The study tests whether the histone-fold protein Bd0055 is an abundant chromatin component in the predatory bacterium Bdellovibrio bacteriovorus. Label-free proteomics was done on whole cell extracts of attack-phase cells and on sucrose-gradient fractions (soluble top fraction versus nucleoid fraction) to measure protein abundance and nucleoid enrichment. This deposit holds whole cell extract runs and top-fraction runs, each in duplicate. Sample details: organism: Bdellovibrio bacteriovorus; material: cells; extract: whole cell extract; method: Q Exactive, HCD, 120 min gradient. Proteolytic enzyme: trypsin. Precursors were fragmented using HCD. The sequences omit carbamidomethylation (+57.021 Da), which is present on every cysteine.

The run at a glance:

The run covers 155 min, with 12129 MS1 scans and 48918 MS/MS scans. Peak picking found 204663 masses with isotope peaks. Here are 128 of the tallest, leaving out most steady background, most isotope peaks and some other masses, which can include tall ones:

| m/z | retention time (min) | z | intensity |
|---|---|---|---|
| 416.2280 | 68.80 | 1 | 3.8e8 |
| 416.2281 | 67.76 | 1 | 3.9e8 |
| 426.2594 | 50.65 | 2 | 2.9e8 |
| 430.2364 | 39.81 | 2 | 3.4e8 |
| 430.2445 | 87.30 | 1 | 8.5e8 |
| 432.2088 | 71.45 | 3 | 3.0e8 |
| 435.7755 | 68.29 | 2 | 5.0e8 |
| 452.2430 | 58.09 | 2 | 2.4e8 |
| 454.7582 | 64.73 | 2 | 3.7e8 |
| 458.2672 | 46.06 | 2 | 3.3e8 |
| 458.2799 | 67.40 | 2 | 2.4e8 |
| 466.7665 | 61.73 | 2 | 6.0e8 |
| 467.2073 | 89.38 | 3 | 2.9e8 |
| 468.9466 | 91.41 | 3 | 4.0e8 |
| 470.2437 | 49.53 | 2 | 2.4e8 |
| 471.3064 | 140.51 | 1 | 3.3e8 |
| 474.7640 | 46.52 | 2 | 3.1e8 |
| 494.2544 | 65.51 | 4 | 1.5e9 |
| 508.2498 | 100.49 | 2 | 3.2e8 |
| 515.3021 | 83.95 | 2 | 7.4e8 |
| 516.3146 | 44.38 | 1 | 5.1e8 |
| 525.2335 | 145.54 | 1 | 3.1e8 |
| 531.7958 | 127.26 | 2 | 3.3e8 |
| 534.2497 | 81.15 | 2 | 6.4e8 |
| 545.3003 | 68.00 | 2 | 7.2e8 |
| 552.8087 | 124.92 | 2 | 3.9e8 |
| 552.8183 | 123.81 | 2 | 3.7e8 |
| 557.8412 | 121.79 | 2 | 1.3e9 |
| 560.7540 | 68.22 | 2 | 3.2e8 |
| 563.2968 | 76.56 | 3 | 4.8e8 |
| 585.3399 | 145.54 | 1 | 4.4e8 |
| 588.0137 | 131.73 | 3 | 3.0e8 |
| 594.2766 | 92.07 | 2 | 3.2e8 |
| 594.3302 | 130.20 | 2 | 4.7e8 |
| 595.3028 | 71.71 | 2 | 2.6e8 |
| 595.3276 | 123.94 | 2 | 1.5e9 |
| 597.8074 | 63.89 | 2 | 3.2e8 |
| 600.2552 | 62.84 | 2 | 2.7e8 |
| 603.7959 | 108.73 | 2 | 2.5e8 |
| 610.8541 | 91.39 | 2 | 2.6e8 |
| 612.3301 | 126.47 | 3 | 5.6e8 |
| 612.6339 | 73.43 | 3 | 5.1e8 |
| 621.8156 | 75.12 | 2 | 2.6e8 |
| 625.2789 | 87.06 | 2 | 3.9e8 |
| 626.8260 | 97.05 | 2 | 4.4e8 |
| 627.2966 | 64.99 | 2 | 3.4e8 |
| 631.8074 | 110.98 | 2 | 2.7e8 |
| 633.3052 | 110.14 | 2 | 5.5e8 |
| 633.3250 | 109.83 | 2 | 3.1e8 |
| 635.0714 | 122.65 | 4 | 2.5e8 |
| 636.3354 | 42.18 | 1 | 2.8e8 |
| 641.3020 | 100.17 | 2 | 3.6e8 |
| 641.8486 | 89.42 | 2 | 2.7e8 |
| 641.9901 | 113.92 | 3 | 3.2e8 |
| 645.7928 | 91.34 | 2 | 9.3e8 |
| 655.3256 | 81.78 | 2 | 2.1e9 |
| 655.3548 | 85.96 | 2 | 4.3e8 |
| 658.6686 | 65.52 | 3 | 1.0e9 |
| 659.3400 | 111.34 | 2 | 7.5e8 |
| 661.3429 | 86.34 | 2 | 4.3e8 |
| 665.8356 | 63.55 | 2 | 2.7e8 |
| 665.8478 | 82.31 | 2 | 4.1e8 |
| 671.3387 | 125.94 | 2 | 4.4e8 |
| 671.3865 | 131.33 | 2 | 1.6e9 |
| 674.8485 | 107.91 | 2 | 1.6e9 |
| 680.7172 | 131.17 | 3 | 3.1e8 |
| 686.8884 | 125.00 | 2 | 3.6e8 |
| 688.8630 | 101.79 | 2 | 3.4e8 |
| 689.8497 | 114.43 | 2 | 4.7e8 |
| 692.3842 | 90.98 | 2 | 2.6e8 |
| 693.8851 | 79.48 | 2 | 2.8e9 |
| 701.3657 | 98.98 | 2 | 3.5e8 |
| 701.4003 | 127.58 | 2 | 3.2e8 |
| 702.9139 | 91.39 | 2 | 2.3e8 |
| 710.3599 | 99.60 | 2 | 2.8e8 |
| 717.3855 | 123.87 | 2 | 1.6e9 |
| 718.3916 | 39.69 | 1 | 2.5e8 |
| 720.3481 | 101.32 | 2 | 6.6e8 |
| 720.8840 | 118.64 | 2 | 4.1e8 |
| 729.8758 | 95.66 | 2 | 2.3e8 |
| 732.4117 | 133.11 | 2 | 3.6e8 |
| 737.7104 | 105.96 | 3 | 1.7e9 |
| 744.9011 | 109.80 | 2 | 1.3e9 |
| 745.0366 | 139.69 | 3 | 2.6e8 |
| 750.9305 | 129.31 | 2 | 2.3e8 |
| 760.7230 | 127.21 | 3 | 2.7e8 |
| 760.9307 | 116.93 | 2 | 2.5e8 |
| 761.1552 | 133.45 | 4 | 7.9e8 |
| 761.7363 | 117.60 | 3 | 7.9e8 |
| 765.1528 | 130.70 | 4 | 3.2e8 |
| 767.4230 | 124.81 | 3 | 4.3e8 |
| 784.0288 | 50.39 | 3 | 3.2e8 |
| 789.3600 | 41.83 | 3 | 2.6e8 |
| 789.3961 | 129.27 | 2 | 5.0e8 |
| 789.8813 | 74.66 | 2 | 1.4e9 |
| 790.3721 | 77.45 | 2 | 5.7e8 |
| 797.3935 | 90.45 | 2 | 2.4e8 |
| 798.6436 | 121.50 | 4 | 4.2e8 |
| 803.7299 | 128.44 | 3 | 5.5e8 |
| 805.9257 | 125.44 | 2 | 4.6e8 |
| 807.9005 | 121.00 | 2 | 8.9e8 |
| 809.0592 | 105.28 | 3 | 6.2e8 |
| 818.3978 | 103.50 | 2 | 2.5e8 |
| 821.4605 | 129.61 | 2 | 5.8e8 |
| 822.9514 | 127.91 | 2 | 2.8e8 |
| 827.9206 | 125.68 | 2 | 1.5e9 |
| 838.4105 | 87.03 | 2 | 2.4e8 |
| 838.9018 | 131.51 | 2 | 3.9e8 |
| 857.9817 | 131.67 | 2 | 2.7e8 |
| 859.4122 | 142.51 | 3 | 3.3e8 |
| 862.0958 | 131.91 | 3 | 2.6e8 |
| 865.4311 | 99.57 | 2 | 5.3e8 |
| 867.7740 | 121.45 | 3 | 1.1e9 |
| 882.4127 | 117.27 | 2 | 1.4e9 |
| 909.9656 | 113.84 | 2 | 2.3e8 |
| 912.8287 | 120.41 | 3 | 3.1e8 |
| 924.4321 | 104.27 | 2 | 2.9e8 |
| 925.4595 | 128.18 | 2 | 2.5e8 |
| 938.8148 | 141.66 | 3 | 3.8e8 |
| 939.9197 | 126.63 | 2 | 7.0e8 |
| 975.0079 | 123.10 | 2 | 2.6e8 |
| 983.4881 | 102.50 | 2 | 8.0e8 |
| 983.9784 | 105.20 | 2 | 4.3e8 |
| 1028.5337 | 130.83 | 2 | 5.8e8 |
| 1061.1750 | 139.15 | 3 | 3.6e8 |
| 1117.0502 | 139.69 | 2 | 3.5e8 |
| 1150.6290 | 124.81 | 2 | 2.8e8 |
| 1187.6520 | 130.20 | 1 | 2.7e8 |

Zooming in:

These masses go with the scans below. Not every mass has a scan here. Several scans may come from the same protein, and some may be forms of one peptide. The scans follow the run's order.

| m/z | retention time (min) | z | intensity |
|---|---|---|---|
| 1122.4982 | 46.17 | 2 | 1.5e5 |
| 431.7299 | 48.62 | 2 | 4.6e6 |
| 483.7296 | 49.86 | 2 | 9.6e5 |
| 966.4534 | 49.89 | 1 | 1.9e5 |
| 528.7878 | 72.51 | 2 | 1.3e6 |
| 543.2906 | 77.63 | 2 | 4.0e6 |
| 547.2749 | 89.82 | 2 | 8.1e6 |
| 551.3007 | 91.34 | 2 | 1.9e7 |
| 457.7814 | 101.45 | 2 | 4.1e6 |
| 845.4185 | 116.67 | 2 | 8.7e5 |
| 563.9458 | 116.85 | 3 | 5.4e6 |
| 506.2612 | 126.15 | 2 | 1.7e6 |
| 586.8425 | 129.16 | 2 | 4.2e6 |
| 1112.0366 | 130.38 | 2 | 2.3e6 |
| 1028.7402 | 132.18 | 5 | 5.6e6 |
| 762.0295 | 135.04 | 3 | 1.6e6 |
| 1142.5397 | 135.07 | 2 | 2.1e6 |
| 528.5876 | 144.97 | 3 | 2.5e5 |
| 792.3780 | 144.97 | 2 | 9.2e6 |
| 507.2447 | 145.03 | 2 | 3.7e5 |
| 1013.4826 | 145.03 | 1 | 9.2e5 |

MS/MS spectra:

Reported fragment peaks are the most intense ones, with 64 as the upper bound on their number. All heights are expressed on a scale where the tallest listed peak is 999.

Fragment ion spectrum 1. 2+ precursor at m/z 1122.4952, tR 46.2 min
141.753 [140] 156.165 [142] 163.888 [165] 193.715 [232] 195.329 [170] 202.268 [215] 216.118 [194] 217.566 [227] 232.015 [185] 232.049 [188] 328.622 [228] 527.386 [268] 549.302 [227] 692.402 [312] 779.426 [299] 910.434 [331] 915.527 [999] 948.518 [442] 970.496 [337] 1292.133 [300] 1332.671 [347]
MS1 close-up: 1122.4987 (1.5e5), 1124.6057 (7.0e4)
Sequences that fit: unknown

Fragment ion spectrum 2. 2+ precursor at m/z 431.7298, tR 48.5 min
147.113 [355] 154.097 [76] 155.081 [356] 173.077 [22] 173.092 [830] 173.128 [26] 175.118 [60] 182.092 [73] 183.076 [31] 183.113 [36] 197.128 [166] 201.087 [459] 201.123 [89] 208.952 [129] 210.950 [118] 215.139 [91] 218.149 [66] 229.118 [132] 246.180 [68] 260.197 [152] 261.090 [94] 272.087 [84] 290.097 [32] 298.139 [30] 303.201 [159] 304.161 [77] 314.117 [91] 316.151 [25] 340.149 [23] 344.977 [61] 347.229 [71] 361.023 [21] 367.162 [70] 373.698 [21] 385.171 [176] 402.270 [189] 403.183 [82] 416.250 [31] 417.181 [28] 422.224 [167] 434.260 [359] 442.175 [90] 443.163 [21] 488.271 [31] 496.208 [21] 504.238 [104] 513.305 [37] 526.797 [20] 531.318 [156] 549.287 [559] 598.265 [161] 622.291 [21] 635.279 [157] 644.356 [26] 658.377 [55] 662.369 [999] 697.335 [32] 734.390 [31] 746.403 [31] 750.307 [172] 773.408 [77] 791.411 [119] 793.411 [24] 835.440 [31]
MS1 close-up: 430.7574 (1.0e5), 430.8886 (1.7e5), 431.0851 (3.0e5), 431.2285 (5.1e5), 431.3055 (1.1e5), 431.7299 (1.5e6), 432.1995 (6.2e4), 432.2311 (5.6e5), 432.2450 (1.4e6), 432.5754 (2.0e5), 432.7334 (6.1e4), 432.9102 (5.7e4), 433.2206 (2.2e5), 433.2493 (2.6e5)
Sequences that fit:
1) AEIDSSIK	confident
Matched peaks: 147.113 -> y(1); 260.197 -> y(2); 347.229 -> y(3); 434.260 -> y(4); 549.287 -> y(5); 662.369 -> y(6); 791.411 -> y(7); 201.087 -> b(2); 416.250 -> y(4)-18; 644.356 -> y(6)-18; 773.408 -> y(7)-18; 183.076 -> b(2)-18; 173.092 -> a(2); 173.128 -> SI-28 internal; 183.113 -> SI-18 internal; 201.123 -> SI internal; 229.118 -> ID internal; 272.087 -> DSS-18 internal; 290.097 -> DSS internal; 298.139 -> IDS-18 internal; 316.151 -> IDS internal; 403.183 -> IDSS internal

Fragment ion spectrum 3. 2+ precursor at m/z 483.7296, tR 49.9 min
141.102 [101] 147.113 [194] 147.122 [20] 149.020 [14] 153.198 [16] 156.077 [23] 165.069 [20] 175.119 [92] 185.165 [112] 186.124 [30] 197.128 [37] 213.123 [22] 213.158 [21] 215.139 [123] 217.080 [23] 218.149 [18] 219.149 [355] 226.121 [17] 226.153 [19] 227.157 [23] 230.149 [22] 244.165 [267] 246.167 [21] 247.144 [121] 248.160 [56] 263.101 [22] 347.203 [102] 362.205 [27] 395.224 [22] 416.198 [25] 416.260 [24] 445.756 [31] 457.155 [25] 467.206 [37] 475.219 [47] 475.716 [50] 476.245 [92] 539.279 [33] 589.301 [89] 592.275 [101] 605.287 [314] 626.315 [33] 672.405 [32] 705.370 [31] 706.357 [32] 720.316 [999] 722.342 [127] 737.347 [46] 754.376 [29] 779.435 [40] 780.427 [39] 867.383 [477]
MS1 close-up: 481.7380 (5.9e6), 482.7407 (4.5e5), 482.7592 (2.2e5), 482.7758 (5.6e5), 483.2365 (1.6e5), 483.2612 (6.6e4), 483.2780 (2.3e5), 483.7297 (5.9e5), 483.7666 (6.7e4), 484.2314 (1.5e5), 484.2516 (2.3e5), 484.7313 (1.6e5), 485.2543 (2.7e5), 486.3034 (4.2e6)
Sequences that fit:
1) VFDEETAR	confident
Matched peaks: 175.119 -> y(1); 347.203 -> y(3); 476.245 -> y(4); 605.287 -> y(5); 720.316 -> y(6); 867.383 -> y(7); 247.144 -> b(2); 219.149 -> a(2); 475.219 -> prec-17^2; 263.101 -> FD internal

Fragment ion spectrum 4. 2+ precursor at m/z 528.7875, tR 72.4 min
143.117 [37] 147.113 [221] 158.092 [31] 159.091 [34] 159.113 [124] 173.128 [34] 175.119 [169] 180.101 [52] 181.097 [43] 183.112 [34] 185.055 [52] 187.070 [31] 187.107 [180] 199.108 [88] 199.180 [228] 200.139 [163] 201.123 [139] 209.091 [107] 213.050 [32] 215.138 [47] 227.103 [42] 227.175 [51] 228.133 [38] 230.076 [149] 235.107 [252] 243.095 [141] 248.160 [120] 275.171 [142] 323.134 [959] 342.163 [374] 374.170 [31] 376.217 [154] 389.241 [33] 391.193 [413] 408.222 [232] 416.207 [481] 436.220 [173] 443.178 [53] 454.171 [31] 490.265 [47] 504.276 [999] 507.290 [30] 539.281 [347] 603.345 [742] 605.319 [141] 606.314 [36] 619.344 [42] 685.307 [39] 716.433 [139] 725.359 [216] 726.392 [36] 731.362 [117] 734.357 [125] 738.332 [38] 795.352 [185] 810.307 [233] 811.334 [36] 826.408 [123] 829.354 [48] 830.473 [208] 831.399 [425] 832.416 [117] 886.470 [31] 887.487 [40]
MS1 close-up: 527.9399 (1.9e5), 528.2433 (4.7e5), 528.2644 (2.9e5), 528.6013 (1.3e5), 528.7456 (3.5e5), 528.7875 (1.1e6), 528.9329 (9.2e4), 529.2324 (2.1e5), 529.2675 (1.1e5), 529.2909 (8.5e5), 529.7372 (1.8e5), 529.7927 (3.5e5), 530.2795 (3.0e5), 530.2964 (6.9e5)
Sequences that fit:
1) EPNLVISER	confident
Matched peaks: 175.119 -> y(1); 391.193 -> y(3); 504.276 -> y(4); 603.345 -> y(5); 716.433 -> y(6); 830.473 -> y(7); 227.103 -> b(2); 158.092 -> y(1)-17; 374.170 -> y(3)-17; 209.091 -> b(2)-18; 323.134 -> b(3)-18; 436.220 -> b(4)-18; 199.108 -> a(2)

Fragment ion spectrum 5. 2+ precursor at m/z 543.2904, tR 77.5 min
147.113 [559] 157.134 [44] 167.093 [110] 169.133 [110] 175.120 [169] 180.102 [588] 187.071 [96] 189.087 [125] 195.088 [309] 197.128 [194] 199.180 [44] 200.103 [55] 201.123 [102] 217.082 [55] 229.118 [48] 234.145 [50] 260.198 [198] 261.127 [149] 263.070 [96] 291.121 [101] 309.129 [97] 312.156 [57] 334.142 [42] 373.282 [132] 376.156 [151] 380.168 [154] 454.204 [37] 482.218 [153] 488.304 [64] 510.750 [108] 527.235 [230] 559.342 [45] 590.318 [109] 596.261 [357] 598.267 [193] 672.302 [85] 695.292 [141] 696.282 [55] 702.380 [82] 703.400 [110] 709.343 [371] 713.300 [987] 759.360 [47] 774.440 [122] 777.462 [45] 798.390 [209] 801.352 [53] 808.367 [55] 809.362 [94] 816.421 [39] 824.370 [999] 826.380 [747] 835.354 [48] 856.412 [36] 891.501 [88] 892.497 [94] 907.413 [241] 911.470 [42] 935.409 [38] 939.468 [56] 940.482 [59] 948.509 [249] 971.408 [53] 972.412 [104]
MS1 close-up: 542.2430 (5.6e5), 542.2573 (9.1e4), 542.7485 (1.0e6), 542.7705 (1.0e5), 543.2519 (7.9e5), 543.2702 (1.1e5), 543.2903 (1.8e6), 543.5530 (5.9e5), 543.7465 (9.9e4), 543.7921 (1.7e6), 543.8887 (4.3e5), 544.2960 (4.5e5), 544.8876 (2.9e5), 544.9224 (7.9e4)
Sequences that fit:
1) HGNAFADLIK	confident
Matched peaks: 147.113 -> y(1); 260.198 -> y(2); 373.282 -> y(3); 488.304 -> y(4); 559.342 -> y(5); 777.462 -> y(7); 891.501 -> y(8); 948.509 -> y(9); 195.088 -> b(2); 309.129 -> b(3); 380.168 -> b(4); 527.235 -> b(5); 598.267 -> b(6); 713.300 -> b(7); 826.380 -> b(8); 939.468 -> b(9); 291.121 -> b(3)-18; 695.292 -> b(7)-18; 696.282 -> b(7)-17; 808.367 -> b(8)-18; 809.362 -> b(8)-17; 167.093 -> a(2); 798.390 -> a(8); 911.470 -> a(9); 187.071 -> AD internal; 201.123 -> DL-28 internal; 229.118 -> DL internal; 334.142 -> FAD internal; 892.497 -> y(8) 13C
Apparently also in the isolation window: LM[+15.9949]DLNCFR [z=2] - 175.120 -> y(1); 261.127 -> b(2); 376.156 -> b(3); 482.218 -> y(3); 596.261 -> y(4); 709.343 -> y(5); 824.370 -> y(6); 971.408 -> y(7)

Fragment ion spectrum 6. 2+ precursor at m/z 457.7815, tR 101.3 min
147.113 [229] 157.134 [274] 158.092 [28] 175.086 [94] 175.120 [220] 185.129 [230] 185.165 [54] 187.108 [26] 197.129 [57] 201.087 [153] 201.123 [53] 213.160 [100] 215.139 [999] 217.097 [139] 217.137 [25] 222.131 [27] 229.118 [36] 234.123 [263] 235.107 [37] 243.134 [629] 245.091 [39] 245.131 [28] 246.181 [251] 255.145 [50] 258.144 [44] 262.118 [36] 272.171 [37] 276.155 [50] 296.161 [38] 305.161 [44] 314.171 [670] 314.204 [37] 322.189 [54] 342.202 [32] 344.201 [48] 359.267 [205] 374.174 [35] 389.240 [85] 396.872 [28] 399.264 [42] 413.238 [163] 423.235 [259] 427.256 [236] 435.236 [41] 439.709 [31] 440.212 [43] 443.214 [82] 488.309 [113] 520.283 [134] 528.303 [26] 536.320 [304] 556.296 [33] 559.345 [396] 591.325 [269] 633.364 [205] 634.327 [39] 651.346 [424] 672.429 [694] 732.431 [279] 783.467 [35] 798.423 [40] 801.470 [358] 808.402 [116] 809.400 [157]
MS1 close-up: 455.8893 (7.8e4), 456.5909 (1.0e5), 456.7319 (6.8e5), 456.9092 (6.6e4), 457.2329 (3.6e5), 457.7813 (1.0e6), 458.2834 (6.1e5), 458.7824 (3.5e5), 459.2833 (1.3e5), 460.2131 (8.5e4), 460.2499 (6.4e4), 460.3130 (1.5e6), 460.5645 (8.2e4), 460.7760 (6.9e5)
Sequences that fit: not identified

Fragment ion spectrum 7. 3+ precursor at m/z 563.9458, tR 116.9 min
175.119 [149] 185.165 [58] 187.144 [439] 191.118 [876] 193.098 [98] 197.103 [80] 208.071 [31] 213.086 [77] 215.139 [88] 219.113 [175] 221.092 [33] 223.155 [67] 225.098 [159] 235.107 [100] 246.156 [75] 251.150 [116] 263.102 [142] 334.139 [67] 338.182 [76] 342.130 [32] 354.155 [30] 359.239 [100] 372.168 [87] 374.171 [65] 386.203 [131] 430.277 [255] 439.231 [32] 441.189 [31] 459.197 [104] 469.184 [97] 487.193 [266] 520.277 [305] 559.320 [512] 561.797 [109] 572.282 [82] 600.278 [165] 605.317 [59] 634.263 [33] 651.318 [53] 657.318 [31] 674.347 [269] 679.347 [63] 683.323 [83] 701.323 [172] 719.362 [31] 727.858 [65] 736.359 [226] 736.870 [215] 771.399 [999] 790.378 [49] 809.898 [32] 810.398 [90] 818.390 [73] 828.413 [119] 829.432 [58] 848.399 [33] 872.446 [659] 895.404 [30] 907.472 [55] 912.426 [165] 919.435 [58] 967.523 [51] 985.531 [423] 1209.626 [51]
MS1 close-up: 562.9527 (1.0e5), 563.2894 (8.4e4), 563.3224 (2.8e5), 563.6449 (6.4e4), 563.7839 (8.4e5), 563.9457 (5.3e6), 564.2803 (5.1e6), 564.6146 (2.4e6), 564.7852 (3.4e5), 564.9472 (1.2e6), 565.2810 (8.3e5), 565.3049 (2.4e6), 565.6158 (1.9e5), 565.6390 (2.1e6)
Sequences that fit:
1) AFDFSHLTPDEALAR	confident
Matched peaks: 175.119 -> y(1); 246.156 -> y(2); 359.239 -> y(3); 430.277 -> y(4); 559.320 -> y(5); 674.347 -> y(6); 771.399 -> y(7); 386.203 -> y(7)^2; 872.446 -> y(8); 985.531 -> y(9); 561.797 -> y(10)^2; 1209.626 -> y(11); 605.317 -> y(11)^2; 736.359 -> y(13)^2; 809.898 -> y(14)^2; 219.113 -> b(2); 334.139 -> b(3); 818.390 -> b(7); 919.435 -> b(8); 657.318 -> y(6)-17; 967.523 -> y(9)-18; 727.858 -> y(13)-17^2; 191.118 -> a(2); 187.144 -> LT-28 internal; 197.103 -> SH-28 internal; 213.086 -> PD internal; 215.139 -> LT internal; 223.155 -> HL-28 internal; 225.098 -> SH internal; 235.107 -> FS internal; 251.150 -> HL internal; 263.102 -> FD internal; 338.182 -> SHL internal; 342.130 -> PDE internal; 354.155 -> FSH-18 internal; 372.168 -> FSH internal; 439.231 -> SHLT internal; 487.193 -> DFSH internal

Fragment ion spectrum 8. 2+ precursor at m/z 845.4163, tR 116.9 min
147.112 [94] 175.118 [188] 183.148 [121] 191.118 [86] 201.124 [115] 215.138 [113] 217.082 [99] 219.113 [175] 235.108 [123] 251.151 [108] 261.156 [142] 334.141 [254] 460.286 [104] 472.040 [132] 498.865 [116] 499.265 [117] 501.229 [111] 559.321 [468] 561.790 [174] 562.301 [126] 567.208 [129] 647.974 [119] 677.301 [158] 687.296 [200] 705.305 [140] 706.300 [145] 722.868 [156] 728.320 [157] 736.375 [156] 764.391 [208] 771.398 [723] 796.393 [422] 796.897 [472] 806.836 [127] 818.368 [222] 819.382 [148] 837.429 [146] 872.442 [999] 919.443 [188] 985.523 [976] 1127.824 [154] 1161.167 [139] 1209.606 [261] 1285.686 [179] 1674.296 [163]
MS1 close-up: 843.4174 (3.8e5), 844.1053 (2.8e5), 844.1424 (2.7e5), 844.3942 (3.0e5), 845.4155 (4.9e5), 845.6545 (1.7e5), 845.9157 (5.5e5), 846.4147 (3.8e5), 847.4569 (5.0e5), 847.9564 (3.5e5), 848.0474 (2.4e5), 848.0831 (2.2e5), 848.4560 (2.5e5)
Same neutral mass as scan 7, at another charge and at about the same time. The peaks in common include scan 7's y(1), y(5), y(7), y(8), y(9), y(10)^2, y(11) and y(13)^2.
Sequences that fit:
1) AFDFSHLTPDEALAR	confident
Matched peaks: 175.118 -> y(1); 559.321 -> y(5); 771.398 -> y(7); 872.442 -> y(8); 985.523 -> y(9); 561.790 -> y(10)^2; 1209.606 -> y(11); 736.375 -> y(13)^2; 219.113 -> b(2); 334.141 -> b(3); 705.305 -> b(6); 818.368 -> b(7); 919.443 -> b(8); 687.296 -> b(6)-18; 191.118 -> a(2); 677.301 -> a(6); 215.138 -> LT internal; 235.108 -> FS internal; 251.151 -> HL internal

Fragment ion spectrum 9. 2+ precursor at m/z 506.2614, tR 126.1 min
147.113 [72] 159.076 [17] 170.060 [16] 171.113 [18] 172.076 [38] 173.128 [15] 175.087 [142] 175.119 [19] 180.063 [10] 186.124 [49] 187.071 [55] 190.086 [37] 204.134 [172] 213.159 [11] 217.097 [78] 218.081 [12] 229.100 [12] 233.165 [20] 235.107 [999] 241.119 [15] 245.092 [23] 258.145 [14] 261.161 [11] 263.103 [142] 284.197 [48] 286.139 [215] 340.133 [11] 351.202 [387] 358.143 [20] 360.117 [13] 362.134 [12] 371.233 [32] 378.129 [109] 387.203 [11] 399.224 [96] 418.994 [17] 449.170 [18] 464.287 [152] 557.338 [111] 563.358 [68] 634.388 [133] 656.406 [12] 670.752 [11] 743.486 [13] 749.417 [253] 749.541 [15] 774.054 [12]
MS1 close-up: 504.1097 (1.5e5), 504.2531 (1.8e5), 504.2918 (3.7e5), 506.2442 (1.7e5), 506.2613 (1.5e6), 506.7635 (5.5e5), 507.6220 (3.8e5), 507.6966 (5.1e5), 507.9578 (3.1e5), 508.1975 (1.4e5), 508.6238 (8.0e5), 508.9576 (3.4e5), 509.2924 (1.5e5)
Sequences that fit:
1) DFDAVIFGK	confident
Matched peaks: 147.113 -> y(1); 204.134 -> y(2); 351.202 -> y(3); 464.287 -> y(4); 563.358 -> y(5); 634.388 -> y(6); 749.417 -> y(7); 263.103 -> b(2); 378.129 -> b(3); 449.170 -> b(4); 186.124 -> y(2)-18; 245.092 -> b(2)-18; 360.117 -> b(3)-18; 235.107 -> a(2); 159.076 -> DA-28 internal; 171.113 -> AV internal; 187.071 -> DA internal; 213.159 -> VI internal; 233.165 -> IF-28 internal; 261.161 -> IF internal; 284.197 -> AVI internal; 286.139 -> DAV internal; 399.224 -> DAVI internal

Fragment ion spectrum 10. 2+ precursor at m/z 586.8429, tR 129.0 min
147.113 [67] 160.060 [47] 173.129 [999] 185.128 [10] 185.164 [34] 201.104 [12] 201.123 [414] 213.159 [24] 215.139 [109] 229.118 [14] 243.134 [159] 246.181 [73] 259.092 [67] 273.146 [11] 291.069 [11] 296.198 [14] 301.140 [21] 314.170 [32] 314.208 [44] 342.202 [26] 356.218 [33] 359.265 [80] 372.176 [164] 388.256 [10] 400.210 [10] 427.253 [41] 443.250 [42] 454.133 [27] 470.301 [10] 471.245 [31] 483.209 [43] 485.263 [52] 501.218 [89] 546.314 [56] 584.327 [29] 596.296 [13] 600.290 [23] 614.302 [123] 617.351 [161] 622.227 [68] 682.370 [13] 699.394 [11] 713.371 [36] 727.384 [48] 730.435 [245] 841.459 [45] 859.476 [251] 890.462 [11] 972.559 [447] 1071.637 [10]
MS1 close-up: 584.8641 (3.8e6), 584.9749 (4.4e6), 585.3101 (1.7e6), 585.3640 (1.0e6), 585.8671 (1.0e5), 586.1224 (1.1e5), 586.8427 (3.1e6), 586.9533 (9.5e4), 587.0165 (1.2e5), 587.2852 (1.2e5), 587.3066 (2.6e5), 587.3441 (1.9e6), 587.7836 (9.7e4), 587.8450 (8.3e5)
Sequences that fit:
1) LEISLDLLEK	confident
Matched peaks: 147.113 -> y(1); 617.351 -> y(5); 730.435 -> y(6); 243.134 -> b(2); 356.218 -> b(3); 443.250 -> b(4); 215.139 -> a(2)

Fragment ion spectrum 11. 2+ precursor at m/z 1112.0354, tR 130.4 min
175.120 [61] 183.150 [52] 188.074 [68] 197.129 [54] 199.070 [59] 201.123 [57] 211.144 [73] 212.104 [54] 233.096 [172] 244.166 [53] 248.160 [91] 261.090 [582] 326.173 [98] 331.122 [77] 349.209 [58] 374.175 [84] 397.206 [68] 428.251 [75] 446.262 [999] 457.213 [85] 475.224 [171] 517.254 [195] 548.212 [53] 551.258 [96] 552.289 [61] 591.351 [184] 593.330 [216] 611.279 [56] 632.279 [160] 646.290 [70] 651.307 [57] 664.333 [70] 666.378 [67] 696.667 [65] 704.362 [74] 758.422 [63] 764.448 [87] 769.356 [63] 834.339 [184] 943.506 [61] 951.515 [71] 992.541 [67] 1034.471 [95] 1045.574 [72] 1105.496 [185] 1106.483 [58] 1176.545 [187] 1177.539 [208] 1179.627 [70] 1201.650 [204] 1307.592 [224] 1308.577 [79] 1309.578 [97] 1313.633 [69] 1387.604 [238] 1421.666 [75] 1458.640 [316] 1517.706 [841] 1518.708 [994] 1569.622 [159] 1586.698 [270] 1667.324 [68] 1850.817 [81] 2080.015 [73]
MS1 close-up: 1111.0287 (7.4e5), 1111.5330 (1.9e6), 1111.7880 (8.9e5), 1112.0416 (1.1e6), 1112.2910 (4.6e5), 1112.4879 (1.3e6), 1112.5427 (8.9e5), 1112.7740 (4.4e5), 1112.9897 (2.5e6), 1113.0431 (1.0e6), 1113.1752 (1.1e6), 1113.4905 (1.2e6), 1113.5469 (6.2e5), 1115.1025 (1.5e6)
Sequences that fit:
1) LLSENFPIMAATVSDDMGGPR selected as M+2	probable
Matched peaks: 175.120 -> y(1); 517.254 -> y(5); 632.279 -> y(6); 834.339 -> y(8); 1034.471 -> y(10); 1105.496 -> y(11); 1176.545 -> y(12); 1307.592 -> y(13); 1517.706 -> y(15); 704.362 -> b(6); 212.104 -> GGP internal; 1177.539 -> y(12) 13C; 1518.708 -> y(15) 13C

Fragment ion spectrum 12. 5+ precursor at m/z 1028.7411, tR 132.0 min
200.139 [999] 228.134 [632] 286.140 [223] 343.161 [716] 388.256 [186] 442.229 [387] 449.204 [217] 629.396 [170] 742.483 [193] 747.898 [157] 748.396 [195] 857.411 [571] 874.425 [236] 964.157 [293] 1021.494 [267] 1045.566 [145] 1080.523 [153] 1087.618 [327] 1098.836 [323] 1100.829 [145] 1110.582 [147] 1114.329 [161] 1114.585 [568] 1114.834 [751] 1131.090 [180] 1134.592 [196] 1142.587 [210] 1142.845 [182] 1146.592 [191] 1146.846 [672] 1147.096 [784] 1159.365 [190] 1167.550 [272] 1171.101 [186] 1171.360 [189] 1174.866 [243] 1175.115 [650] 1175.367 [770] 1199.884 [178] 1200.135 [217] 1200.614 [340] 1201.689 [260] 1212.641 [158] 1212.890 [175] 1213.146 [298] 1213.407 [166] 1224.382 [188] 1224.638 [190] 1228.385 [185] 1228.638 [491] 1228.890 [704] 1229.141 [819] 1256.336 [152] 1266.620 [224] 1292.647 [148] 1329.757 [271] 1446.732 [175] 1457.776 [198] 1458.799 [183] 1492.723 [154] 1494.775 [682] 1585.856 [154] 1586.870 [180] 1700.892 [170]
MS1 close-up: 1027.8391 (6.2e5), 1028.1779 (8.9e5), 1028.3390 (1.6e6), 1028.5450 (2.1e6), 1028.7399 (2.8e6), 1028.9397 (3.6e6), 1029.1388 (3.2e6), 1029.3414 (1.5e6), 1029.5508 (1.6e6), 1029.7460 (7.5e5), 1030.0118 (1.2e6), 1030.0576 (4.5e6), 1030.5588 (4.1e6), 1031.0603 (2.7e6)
Sequences that fit: unknown

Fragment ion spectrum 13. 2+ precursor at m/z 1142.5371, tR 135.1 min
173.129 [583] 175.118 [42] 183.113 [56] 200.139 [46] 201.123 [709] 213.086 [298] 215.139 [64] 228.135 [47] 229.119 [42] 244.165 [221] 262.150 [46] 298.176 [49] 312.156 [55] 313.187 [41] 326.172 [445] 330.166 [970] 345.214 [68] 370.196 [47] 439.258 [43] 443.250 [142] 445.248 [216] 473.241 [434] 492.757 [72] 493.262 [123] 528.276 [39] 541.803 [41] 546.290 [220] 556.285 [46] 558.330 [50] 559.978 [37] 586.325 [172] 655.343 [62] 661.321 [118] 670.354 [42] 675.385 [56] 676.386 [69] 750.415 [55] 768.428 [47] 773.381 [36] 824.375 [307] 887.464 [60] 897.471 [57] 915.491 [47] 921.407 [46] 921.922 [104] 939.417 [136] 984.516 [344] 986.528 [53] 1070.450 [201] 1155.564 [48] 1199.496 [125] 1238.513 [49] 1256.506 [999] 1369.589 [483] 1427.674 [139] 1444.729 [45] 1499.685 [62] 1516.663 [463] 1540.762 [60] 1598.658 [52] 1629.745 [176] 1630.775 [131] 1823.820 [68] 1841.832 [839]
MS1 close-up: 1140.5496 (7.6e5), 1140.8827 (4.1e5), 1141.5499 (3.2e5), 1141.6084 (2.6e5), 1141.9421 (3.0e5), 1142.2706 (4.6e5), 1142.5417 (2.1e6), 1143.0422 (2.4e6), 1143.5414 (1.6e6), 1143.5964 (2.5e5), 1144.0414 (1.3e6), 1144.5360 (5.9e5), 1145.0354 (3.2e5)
Sequences that fit:
1) TVELPDLFIGEMDYDSNTPK	confident
Matched peaks: 244.165 -> y(2); 345.214 -> y(3); 546.290 -> y(5); 661.321 -> y(6); 824.375 -> y(7); 939.417 -> y(8); 1070.450 -> y(9); 1199.496 -> y(10); 1256.506 -> y(11); 1369.589 -> y(12); 1516.663 -> y(13); 1629.745 -> y(14); 1841.832 -> y(16); 921.407 -> y(16)^2; 201.123 -> b(2); 330.166 -> b(3); 443.250 -> b(4); 768.428 -> b(7); 915.491 -> b(8); 528.276 -> y(5)-18; 1238.513 -> y(11)-18; 1823.820 -> y(16)-18; 183.113 -> b(2)-18; 312.156 -> b(3)-18; 750.415 -> b(7)-18; 897.471 -> b(8)-18; 173.129 -> a(2); 213.086 -> PD internal; 229.119 -> VE internal; 326.172 -> LPD internal; 439.258 -> VELP internal; 473.241 -> PDLF internal; 586.325 -> PDLFI internal

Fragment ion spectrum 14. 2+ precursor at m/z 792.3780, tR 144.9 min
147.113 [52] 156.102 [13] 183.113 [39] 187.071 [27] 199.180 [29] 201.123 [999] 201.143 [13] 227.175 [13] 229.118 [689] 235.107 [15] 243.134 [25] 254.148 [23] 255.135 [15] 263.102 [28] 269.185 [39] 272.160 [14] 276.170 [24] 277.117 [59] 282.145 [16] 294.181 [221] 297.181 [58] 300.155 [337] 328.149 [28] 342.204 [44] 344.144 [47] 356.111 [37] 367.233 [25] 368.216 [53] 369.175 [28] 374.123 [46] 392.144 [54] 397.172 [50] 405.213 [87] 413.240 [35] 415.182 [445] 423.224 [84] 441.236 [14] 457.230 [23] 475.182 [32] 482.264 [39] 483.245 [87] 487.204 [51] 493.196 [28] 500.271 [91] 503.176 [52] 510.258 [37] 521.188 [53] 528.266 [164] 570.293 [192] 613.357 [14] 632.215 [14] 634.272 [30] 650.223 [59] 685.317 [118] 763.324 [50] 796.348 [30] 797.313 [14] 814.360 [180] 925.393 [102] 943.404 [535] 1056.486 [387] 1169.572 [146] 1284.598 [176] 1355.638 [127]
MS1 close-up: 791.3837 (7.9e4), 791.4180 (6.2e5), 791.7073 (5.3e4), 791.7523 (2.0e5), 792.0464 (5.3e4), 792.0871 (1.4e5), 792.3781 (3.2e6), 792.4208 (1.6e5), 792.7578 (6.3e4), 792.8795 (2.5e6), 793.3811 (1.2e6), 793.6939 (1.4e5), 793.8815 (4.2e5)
Sequences that fit:
1) DLADLIEEDFEFK	confident
Matched peaks: 147.113 -> y(1); 294.181 -> y(2); 423.224 -> y(3); 570.293 -> y(4); 685.317 -> y(5); 814.360 -> y(6); 943.404 -> y(7); 1056.486 -> y(8); 1169.572 -> y(9); 1284.598 -> y(10); 1355.638 -> y(11); 229.118 -> b(2); 300.155 -> b(3); 415.182 -> b(4); 528.266 -> b(5); 276.170 -> y(2)-18; 405.213 -> y(3)-18; 796.348 -> y(6)-18; 925.393 -> y(7)-18; 282.145 -> b(3)-18; 397.172 -> b(4)-18; 510.258 -> b(5)-18; 201.123 -> a(2); 272.160 -> a(3); 500.271 -> a(5); 187.071 -> AD internal; 199.180 -> LI-28 internal; 227.175 -> LI internal; 235.107 -> DF-28 internal; 243.134 -> IE internal; 263.102 -> DF internal; 277.117 -> FE internal; 342.204 -> DLI internal; 392.144 -> EDF internal; 413.240 -> LADL internal; 487.204 -> IEED internal; 521.188 -> EEDF internal

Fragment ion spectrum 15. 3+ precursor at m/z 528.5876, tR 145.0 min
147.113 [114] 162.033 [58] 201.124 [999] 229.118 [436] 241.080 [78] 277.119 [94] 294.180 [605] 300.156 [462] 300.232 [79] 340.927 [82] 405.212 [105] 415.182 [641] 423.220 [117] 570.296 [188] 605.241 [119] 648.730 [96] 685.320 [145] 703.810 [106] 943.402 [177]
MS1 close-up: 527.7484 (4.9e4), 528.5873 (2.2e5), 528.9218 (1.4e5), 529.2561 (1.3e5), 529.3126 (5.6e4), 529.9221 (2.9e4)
The same neutral mass as scan 14, in a different charge state and at about the same time. Recurring here: scan 14's b(3), b(4), y(1), y(2), y(3), y(4), y(5) and y(7).
Sequences that fit:
1) DLADLIEEDFEFK	confident
Matched peaks: 147.113 -> y(1); 294.180 -> y(2); 423.220 -> y(3); 570.296 -> y(4); 685.320 -> y(5); 943.402 -> y(7); 229.118 -> b(2); 300.156 -> b(3); 415.182 -> b(4); 405.212 -> y(3)-18; 201.124 -> a(2); 277.119 -> FE internal

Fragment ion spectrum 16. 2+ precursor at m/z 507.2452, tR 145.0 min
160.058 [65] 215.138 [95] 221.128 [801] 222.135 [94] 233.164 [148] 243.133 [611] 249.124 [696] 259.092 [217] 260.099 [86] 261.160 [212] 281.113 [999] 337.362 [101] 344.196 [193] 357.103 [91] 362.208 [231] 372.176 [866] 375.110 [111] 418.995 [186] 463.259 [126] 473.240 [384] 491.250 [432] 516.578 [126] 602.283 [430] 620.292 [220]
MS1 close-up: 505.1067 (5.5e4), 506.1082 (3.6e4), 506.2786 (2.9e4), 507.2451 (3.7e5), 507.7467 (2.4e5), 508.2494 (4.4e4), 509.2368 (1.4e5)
Sequences that fit:
1) TFLEELFD	confident
Matched peaks: 281.113 -> y(2); 249.124 -> b(2); 362.208 -> b(3); 491.250 -> b(4); 620.292 -> b(5); 344.196 -> b(3)-18; 473.240 -> b(4)-18; 602.283 -> b(5)-18; 221.128 -> a(2); 215.138 -> LE-28 internal; 233.164 -> FL-28 internal; 243.133 -> LE internal; 259.092 -> EE internal; 261.160 -> FL internal; 372.176 -> LEE internal

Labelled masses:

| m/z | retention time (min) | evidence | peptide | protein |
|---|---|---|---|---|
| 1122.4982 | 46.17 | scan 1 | unassigned | - |
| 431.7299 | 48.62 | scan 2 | AEIDSSIK | Protein-arginine deiminase C-terminal domain-containing protein (Q6MLS0) |
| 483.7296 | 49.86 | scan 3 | VFDEETAR | Uncharacterized protein (Q6MI78) |
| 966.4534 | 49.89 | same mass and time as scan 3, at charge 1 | VFDEETAR | Uncharacterized protein (Q6MI78) |
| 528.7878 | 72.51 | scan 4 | EPNLVISER | Transcription factor zinc-finger domain-containing protein (Q6MH95) |
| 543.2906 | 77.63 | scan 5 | HGNAFADLIK | Protein-arginine deiminase C-terminal domain-containing protein (Q6MLS0) |
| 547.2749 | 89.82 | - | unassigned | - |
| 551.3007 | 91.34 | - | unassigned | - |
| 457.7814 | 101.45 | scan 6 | unassigned | - |
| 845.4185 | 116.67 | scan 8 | AFDFSHLTPDEALAR | Protein-arginine deiminase C-terminal domain-containing protein (Q6MLS0) |
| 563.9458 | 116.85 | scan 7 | AFDFSHLTPDEALAR | Protein-arginine deiminase C-terminal domain-containing protein (Q6MLS0) |
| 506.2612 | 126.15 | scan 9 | DFDAVIFGK | Uncharacterized protein (Q6MI78) |
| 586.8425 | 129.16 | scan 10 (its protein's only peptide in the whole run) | LEISLDLLEK | putA (rests on one peptide) |
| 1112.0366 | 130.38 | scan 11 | LLSENFPIMAATVSDDMGGPR selected as M+2 | Protein-arginine deiminase C-terminal domain-containing protein (Q6MLS0) |
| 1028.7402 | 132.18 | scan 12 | unassigned | - |
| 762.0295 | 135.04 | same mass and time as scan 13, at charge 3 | TVELPDLFIGEMDYDSNTPK | Protein-arginine deiminase C-terminal domain-containing protein (Q6MLS0) |
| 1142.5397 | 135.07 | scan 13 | TVELPDLFIGEMDYDSNTPK | Protein-arginine deiminase C-terminal domain-containing protein (Q6MLS0) |
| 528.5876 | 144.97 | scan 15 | DLADLIEEDFEFK | Protein-arginine deiminase C-terminal domain-containing protein (Q6MLS0) |
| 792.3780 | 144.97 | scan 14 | DLADLIEEDFEFK | Protein-arginine deiminase C-terminal domain-containing protein (Q6MLS0) |
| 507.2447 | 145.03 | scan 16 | TFLEELFD | Transcription factor zinc-finger domain-containing protein (Q6MH95) |
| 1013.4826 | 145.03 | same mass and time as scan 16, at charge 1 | TFLEELFD | Transcription factor zinc-finger domain-containing protein (Q6MH95) |

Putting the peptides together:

- Scans 2, 5, 7, 8, 11, 13, 14 and 15: 6 peptides of Protein-arginine deiminase C-terminal domain-containing protein (Bd1936, Q6MLS0). These scans cover residues 41-61, 152-161, 275-289, 416-428, 460-479 and 514-521 of its 559 residues.
- Scans 3 and 9: 2 peptides of Uncharacterized protein (Bd3291, Q6MI78). These scans cover residues 151-158 and 276-284 of its 310 residues.
- Scans 4 and 16: 2 peptides of Transcription factor zinc-finger domain-containing protein (Bd3657, Q6MH95). These scans cover residues 23-31 and 98-105 of its 105 residues.